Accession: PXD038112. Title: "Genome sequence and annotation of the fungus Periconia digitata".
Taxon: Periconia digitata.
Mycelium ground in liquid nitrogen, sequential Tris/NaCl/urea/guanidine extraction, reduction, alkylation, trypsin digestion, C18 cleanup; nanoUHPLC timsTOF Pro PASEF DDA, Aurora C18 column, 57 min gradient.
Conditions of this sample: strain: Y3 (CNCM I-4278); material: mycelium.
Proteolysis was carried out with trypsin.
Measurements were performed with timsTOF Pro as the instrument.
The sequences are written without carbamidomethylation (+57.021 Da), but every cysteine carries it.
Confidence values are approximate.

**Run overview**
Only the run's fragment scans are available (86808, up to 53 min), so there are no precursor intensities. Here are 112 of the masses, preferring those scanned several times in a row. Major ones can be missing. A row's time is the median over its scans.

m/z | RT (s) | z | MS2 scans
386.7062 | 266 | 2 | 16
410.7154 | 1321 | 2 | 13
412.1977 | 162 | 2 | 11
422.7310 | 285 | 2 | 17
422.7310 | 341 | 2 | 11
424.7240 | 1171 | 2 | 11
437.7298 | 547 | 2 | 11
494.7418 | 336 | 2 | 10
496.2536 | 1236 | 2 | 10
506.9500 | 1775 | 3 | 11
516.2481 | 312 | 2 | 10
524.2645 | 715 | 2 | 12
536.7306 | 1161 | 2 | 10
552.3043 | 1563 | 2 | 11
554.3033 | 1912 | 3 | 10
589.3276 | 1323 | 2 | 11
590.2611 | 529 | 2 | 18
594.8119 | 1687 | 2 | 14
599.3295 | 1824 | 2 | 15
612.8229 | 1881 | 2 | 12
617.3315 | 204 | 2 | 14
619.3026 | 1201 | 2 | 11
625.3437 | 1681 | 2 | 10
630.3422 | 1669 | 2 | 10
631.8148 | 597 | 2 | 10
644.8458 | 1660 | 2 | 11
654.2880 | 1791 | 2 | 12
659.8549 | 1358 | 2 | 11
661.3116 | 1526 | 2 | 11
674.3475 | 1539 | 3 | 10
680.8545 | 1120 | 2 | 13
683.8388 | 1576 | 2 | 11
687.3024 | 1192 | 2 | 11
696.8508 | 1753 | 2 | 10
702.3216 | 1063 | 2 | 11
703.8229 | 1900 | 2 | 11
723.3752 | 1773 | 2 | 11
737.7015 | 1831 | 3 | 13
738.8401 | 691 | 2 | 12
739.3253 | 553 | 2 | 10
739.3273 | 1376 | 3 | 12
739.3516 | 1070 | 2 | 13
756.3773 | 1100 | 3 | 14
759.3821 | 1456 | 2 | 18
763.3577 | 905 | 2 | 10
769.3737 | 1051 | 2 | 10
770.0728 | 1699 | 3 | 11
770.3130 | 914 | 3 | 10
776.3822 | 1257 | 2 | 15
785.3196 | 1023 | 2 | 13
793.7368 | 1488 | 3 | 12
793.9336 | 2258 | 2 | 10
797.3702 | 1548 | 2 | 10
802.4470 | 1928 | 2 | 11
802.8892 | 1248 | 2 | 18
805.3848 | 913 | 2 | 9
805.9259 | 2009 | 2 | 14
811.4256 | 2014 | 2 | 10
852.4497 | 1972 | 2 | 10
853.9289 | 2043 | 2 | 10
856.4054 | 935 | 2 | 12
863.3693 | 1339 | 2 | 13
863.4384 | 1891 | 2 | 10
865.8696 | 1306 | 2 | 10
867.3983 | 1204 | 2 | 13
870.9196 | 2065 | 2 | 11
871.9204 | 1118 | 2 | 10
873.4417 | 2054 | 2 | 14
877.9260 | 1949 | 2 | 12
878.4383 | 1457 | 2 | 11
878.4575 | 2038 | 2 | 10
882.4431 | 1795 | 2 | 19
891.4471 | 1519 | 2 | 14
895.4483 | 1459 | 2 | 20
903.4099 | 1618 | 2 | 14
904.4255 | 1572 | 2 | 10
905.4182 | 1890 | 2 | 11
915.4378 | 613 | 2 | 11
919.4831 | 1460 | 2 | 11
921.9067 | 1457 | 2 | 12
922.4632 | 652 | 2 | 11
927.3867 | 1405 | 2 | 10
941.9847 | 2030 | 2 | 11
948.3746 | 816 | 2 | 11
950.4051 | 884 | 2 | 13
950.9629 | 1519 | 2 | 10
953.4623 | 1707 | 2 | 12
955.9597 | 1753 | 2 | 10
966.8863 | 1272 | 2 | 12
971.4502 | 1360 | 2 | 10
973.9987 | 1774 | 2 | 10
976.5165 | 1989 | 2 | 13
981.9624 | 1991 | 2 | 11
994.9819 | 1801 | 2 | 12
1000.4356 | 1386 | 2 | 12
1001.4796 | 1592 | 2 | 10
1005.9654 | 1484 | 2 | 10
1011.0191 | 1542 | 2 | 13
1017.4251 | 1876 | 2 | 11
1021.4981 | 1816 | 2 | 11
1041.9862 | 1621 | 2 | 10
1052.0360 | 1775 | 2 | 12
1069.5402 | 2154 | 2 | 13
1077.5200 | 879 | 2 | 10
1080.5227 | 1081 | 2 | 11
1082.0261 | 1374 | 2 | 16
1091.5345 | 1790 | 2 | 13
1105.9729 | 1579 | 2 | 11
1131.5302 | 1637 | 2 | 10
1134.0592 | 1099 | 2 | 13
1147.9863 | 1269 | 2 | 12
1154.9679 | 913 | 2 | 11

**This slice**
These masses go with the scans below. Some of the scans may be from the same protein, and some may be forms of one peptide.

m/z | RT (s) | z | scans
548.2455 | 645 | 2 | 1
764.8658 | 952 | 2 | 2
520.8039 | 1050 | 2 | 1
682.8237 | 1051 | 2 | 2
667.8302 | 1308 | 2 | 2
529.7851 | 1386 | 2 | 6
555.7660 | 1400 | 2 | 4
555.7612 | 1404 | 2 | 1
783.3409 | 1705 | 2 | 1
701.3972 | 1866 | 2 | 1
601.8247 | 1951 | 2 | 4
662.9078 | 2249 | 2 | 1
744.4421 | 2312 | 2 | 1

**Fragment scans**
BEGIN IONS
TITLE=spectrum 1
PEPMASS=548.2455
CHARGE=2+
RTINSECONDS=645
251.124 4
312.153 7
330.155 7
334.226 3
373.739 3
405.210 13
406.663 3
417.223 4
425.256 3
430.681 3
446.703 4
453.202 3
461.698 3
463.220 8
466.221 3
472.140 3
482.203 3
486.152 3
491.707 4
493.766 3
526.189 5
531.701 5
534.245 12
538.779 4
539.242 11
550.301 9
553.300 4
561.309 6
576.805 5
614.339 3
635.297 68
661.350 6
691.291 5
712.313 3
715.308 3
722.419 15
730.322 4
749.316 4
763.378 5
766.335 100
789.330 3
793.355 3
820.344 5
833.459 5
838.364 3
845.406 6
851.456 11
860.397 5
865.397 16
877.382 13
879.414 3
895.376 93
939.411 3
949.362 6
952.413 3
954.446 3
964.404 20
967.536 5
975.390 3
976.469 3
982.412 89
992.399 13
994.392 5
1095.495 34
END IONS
Annotation:
y3: 405.210
y4: 534.245
y5: 635.297
y6: 766.335
y7: 895.376
y8: 982.412
y8++: 491.707
b6: 691.291
y6-NH3: 749.316
y8-H2O: 964.404
b3-H2O: 312.153
parent-H2O++: 539.242
parent: 1095.495
Top candidate: LSEMTETER (prob. 0.99)
Protein: NOT2/NOT3/NOT5 C-terminal domain-containing protein (PDIGIT_LOCUS10671, A0A9W4UNN1)

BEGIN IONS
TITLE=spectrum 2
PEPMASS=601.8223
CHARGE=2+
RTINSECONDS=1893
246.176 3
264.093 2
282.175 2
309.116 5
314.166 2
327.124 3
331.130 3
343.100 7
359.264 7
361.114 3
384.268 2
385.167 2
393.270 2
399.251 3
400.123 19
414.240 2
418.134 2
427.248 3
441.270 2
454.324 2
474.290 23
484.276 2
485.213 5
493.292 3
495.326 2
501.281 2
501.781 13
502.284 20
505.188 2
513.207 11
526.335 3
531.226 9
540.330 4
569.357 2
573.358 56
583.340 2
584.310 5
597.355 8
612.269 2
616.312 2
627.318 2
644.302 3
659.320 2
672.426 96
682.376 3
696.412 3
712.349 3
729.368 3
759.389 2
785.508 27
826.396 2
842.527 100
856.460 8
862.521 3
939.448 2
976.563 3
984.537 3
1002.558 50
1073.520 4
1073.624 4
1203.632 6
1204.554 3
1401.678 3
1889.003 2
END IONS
Annotation:
y2: 246.176
y3: 359.264
y4: 474.290
y5: 573.358
y6: 672.426
y7: 785.508
y8: 842.527
y9: 1002.558
y9++: 501.781
b3: 361.114
b4: 418.134
b5: 531.226
b7: 729.368
y9-H2O: 984.537
b3-H2O: 343.100
b4-H2O: 400.123
b5-H2O: 513.207
b6-H2O: 612.269
b9-H2O: 939.448
Top candidate: EACGLVVDLVK (prob. 0.99)
Protein: RuvB-like helicase (PDIGIT_LOCUS1515, A0A9W4U514)

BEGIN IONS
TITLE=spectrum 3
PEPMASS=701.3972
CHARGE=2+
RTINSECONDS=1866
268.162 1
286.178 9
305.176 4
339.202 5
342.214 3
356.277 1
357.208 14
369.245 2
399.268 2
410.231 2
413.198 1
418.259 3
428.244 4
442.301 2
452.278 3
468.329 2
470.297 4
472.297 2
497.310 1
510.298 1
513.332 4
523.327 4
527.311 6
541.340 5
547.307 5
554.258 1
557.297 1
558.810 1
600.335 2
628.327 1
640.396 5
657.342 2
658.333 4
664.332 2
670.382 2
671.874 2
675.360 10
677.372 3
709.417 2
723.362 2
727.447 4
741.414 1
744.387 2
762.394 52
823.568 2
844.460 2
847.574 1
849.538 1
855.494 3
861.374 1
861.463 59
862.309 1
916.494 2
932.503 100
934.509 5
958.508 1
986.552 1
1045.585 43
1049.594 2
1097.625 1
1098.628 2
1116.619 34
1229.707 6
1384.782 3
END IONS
Annotation:
y3: 305.176
y4: 418.259
y5: 547.307
y6: 675.360
y7: 762.394
y8: 861.463
y9: 932.503
y10: 1045.585
y11: 1116.619
y11++: 558.810
y12: 1229.707
b3: 286.178
b4: 357.208
b5: 470.297
b6: 541.340
b7: 640.396
b8: 727.447
b9: 855.494
b11: 1097.625
y6-NH3: 658.333
y7-H2O: 744.387
y11-H2O: 1098.628
b3-H2O: 268.162
b4-H2O: 339.202
b5-H2O: 452.278
b6-H2O: 523.327
b8-H2O: 709.417
a5: 442.301
Top candidate: TALALAVSQELGTK (prob. 0.99)
Protein: RuvB-like helicase (PDIGIT_LOCUS1515, A0A9W4U514)

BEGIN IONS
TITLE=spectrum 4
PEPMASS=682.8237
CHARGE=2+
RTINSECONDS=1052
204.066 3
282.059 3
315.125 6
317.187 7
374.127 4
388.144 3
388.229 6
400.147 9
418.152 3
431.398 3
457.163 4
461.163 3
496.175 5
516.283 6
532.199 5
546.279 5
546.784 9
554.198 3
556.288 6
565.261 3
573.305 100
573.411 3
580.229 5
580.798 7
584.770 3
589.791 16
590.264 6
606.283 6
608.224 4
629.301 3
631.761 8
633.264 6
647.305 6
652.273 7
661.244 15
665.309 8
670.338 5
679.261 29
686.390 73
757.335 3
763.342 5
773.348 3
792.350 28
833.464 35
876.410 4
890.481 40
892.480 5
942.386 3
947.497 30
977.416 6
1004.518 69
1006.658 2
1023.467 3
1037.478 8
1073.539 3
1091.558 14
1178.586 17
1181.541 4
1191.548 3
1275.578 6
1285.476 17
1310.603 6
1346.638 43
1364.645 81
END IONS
Annotation:
y3: 317.187
y4: 388.229
y5: 516.283
y6: 573.305
y7: 686.390
y8: 833.464
y9: 890.481
y10: 947.497
y11: 1004.518
y12: 1091.558
y12++: 546.279
y13: 1178.586
y13++: 589.791
y14++: 647.305
b5: 418.152
b7: 532.199
b8: 679.261
b9: 792.350
b11: 977.416
y6-NH3: 556.288
y12-H2O: 1073.539
y13-H2O++: 580.798
y14-H2O: 1275.578
b5-H2O: 400.147
b6-H2O: 457.163
b8-H2O: 661.244
parent: 1364.645
Top candidate: ADSSGGGFIGQAAAR (prob. 0.99)
Protein: RuvB-like helicase (PDIGIT_LOCUS1515, A0A9W4U514)

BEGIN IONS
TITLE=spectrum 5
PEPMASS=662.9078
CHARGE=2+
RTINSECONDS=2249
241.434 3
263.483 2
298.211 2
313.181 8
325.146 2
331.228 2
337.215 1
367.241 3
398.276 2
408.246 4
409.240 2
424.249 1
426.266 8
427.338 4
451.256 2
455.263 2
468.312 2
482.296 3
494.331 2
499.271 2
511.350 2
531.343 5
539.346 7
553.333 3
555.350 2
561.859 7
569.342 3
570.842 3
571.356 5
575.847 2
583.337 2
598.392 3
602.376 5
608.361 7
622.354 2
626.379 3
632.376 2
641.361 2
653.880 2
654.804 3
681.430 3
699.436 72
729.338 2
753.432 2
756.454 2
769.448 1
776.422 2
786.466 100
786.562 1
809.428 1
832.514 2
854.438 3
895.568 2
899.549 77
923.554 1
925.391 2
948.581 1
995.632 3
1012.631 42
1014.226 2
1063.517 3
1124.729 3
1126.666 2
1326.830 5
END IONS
Annotation:
y3: 331.228
y5: 531.343
y6: 602.376
y7: 699.436
y8: 786.466
y9: 899.549
y10: 1012.631
y11++: 570.842
b3: 313.181
b4: 426.266
b5: 539.346
b6: 626.379
y7-H2O: 681.430
y8-NH3: 769.448
y10-NH3: 995.632
b4-NH3: 409.240
b6-H2O: 608.361
a5: 511.350
int(ILA): 298.211
int(LQLL): 468.312
Top candidate: ALQLLSPASILAK (prob. 0.99)
Protein: RuvB-like helicase (PDIGIT_LOCUS1515, A0A9W4U514)

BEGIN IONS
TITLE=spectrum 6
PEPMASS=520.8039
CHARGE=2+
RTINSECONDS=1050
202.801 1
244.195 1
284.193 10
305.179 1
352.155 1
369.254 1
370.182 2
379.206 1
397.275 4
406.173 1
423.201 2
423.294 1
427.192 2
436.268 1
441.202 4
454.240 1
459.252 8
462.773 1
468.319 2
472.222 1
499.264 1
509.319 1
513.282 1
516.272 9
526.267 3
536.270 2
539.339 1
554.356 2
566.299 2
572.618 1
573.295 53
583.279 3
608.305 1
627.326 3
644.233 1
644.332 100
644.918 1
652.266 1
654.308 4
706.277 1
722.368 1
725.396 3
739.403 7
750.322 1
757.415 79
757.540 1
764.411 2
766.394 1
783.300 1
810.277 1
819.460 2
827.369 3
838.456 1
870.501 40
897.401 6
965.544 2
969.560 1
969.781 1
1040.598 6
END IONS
Annotation:
y3: 305.179
y5: 459.252
y6: 516.272
y7: 573.295
y8: 644.332
y9: 757.415
y9++: 379.206
y10: 870.501
y11: 969.560
b3: 284.193
b4: 397.275
b5: 468.319
y9-H2O: 739.403
b10-H2O: 819.460
parent: 1040.598
Top candidate: AVLLAGGPGTGK (prob. 0.99)
Protein: RuvB-like helicase (PDIGIT_LOCUS1515, A0A9W4U514)

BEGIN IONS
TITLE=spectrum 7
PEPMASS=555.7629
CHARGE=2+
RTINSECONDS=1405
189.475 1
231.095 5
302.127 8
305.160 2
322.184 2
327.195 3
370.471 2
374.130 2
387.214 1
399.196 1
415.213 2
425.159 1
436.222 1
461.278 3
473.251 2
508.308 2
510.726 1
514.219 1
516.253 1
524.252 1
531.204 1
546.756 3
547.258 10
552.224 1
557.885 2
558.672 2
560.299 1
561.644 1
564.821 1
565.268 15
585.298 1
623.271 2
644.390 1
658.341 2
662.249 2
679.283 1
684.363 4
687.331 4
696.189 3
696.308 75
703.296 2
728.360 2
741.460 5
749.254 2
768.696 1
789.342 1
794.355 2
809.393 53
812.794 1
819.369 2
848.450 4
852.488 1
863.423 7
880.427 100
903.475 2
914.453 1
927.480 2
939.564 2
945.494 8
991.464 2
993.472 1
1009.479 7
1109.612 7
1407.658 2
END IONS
Annotation:
y2: 322.184
y3: 436.222
y4: 565.268
y5: 696.308
y6: 809.393
y7: 880.427
y8: 1009.479
b2: 231.095
b3: 302.127
b4: 415.213
b7: 789.342
y2-NH3: 305.160
y5-NH3: 679.283
y8-H2O: 991.464
parent-H2O++: 546.756
parent-NH3++: 547.258
Top candidate: TEALMENFR (prob. 0.99)
Protein: RuvB-like helicase (PDIGIT_LOCUS1515, A0A9W4U514)

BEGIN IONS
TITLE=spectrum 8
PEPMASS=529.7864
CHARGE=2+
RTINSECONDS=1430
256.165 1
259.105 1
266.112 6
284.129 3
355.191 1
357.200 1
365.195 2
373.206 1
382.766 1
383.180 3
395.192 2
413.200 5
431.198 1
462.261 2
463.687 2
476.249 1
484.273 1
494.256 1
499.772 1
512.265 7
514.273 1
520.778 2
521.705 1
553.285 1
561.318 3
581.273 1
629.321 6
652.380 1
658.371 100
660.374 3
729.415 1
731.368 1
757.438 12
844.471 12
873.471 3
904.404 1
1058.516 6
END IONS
Annotation:
y5: 561.318
y6: 658.371
y7: 757.438
y8: 844.471
parent-H2O++: 520.778
int(PVSE): 413.200
int(PVSEV): 512.265
Top candidate: (ac)-ATSVPVSEVK (prob. 0.99)
Protein: RuvB-like helicase (PDIGIT_LOCUS1515, A0A9W4U514)

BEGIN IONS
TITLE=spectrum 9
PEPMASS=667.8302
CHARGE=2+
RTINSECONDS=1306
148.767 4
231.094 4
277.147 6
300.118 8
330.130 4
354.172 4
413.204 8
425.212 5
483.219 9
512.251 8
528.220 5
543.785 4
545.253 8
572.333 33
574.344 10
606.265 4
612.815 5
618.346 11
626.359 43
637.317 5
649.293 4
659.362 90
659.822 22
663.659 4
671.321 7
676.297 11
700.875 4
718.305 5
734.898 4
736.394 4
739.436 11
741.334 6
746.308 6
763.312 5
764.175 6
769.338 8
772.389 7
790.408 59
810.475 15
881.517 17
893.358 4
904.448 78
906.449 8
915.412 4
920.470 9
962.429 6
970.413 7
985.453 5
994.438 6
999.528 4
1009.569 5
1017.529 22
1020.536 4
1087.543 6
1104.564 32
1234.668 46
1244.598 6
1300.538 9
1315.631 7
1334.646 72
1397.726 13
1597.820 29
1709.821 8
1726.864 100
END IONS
Annotation:
y6: 572.333
y7: 659.362
y8: 790.408
y9: 904.448
y10: 1017.529
y11: 1104.564
b2: 231.094
b5: 545.253
b6: 676.297
b7: 763.312
y8-H2O: 772.389
y10-H2O: 999.528
y11-NH3: 1087.543
y11-H2O++: 543.785
b3-H2O: 300.118
b4-H2O: 413.204
b5-NH3: 528.220
b7-NH3: 746.308
b10-H2O: 970.413
parent: 1334.646
Top candidate: TESLNMSPGALSK (prob. 0.99)
Protein: RuvB-like helicase (PDIGIT_LOCUS1515, A0A9W4U514)

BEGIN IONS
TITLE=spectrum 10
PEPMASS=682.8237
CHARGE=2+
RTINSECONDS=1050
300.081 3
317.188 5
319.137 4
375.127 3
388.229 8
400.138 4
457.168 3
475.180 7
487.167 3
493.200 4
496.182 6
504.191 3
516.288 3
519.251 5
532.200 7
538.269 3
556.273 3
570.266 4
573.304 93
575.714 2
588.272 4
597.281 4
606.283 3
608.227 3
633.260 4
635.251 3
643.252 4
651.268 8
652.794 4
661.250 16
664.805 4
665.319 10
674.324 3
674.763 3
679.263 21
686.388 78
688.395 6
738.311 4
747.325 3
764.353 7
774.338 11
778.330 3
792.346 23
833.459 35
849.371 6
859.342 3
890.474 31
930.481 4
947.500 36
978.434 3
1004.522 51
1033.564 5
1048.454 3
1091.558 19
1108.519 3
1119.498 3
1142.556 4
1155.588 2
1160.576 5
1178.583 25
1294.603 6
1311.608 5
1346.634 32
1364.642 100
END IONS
The same precursor as scan 4 and at about the same time. The peaks in common include that scan's y6, y7, y8, y9, y10, y11, y12 and y13.
Annotation:
y3: 317.188
y4: 388.229
y5: 516.288
y6: 573.304
y7: 686.388
y8: 833.459
y9: 890.474
y10: 947.500
y11: 1004.522
y12: 1091.558
y13: 1178.583
b6: 475.180
b7: 532.200
b8: 679.263
b9: 792.346
b10: 849.371
b12: 1048.454
b13: 1119.498
y6-NH3: 556.273
y10-NH3: 930.481
y13-H2O: 1160.576
b5-H2O: 400.138
b6-H2O: 457.168
b8-H2O: 661.250
b9-H2O: 774.338
a8: 651.268
a9: 764.353
parent-NH3++: 674.324
parent: 1364.642
int(GGGF): 319.137
Top candidate: ADSSGGGFIGQAAAR (prob. 0.99)
Protein: RuvB-like helicase (PDIGIT_LOCUS1515, A0A9W4U514)

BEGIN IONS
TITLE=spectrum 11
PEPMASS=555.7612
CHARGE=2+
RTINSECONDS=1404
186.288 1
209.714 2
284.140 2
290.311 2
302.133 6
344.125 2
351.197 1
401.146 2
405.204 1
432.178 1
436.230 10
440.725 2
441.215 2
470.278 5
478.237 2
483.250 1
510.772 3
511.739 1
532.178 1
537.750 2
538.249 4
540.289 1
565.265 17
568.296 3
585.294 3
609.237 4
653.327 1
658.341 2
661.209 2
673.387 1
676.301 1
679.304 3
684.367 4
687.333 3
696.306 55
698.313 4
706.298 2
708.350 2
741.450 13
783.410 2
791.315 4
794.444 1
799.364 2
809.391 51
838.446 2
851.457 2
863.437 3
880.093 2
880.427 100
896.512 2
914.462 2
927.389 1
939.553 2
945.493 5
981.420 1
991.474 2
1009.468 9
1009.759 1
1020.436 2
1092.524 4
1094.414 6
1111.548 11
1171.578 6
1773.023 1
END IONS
Same precursor as scan 7 and at about the same time. Recurring here: scan 7's b3, y3, y4, y5, y6, y7 and y8.
Annotation:
y3: 436.230
y4: 565.265
y5: 696.306
y6: 809.391
y6++: 405.204
y7: 880.427
y7++: 440.725
y8: 1009.468
b3: 302.133
y8-H2O: 991.474
Top candidate: TEALMENFR (prob. 0.99)
Protein: RuvB-like helicase (PDIGIT_LOCUS1515, A0A9W4U514)

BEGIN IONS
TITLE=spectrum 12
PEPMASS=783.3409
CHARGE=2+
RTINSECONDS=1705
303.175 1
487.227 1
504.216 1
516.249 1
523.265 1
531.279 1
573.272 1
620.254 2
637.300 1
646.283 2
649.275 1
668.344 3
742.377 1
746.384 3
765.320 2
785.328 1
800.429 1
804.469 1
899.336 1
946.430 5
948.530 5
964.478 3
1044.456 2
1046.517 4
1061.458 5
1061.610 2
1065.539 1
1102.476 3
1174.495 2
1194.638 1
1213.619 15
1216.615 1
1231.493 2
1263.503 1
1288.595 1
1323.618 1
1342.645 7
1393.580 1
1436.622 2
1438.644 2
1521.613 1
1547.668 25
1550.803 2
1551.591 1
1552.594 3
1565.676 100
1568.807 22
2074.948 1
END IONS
Annotation:
y2: 303.175
y4: 531.279
y5: 668.344
y7: 946.430
y8: 1061.458
y11: 1436.622
b5: 620.254
b10: 1263.503
parent: 1565.676
Top candidate: EFDLDYDHLDQR (prob. 0.90)
Protein: NOT2/NOT3/NOT5 C-terminal domain-containing protein (PDIGIT_LOCUS10671, A0A9W4UNN1)

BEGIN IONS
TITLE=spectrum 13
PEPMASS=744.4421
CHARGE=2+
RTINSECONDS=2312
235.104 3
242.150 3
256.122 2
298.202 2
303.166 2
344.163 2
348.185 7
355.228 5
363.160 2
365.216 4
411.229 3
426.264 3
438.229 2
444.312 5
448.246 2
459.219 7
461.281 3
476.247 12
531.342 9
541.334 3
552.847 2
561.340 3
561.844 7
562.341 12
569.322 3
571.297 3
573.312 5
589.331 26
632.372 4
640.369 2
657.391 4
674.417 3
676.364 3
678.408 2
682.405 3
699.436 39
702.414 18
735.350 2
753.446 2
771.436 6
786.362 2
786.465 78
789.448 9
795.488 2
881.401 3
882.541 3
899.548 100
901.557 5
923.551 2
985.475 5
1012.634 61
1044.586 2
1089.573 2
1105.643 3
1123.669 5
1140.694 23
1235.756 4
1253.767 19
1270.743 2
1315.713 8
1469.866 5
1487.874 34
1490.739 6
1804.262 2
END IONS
Relative to scan 5, the neutral mass is about 163.07 Da heavier. The peaks in common include that scan's y5, y7, y8, y9 and y10. Moved by the same mass: scan 5's b3 to 476.247 (b4 here), b4 to 589.331 (b5 here), b5 to 702.414 (b6 here), b6 to 789.448 (b7 here).
Annotation:
y4: 444.312
y5: 531.342
y7: 699.436
y8: 786.465
y9: 899.548
y10: 1012.634
y11: 1140.694
y12: 1253.767
b2: 235.104
b3: 348.185
b4: 476.247
b5: 589.331
b6: 702.414
b7: 789.448
b12: 1270.743
y7-NH3: 682.405
y9-NH3: 882.541
y11-NH3: 1123.669
y11-H2O++: 561.844
y11-NH3++: 562.341
y12-H2O: 1235.756
b4-NH3: 459.219
b7-H2O: 771.436
a5: 561.340
a6: 674.417
parent: 1487.874
int(LQ): 242.150
Top candidate: YALQLLSPASILAK (prob. 0.99)
Protein: RuvB-like helicase (PDIGIT_LOCUS1515, A0A9W4U514)

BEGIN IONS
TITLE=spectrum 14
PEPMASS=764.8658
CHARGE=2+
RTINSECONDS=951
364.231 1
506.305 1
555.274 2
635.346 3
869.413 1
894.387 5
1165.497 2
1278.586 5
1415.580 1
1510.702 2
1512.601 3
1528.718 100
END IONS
Annotation:
y8: 894.387
y11: 1165.497
y12: 1278.586
b3: 364.231
b5: 506.305
b6: 635.346
parent: 1528.718
Top candidate: HILAAEPSTMDDTK (prob. 0.90)
Protein: Ino eighty subunit 1 (PDIGIT_LOCUS14965, A0A9W4XV23)

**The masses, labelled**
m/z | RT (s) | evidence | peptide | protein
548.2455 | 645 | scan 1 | LSEMTETER | NOT2/NOT3/NOT5 C-terminal domain-containing protein (A0A9W4UNN1)
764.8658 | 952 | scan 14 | HILAAEPSTMDDTK | Ino eighty subunit 1 (A0A9W4XV23)
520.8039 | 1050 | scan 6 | AVLLAGGPGTGK | RuvB-like helicase (A0A9W4U514)
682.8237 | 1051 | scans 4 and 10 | ADSSGGGFIGQAAAR | RuvB-like helicase (A0A9W4U514)
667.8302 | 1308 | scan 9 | TESLNMSPGALSK | RuvB-like helicase (A0A9W4U514)
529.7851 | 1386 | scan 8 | (ac)-ATSVPVSEVK | RuvB-like helicase (A0A9W4U514)
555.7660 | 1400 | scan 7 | TEALMENFR | RuvB-like helicase (A0A9W4U514)
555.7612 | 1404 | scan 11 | TEALMENFR | RuvB-like helicase (A0A9W4U514)
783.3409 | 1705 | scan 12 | EFDLDYDHLDQR | NOT2/NOT3/NOT5 C-terminal domain-containing protein (A0A9W4UNN1)
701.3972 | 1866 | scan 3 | TALALAVSQELGTK | RuvB-like helicase (A0A9W4U514)
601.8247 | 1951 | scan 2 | EACGLVVDLVK | RuvB-like helicase (A0A9W4U514)
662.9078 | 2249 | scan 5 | ALQLLSPASILAK | RuvB-like helicase (A0A9W4U514)
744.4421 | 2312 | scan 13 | YALQLLSPASILAK | RuvB-like helicase (A0A9W4U514)

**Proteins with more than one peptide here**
- Scans 1 and 12: 2 peptides of NOT2/NOT3/NOT5 C-terminal domain-containing protein (PDIGIT_LOCUS10671, A0A9W4UNN1). These scans cover residues 320-328 and 486-497 of its 713 residues.
- Scans 2, 3, 4, 5, 6, 7, 8, 9, 10, 11 and 13: 9 peptides of RuvB-like helicase (PDIGIT_LOCUS1515, A0A9W4U514). These scans cover residues 2-11, 37-62, 70-95, 114-122, 387-399 and 411-424 of its 463 residues.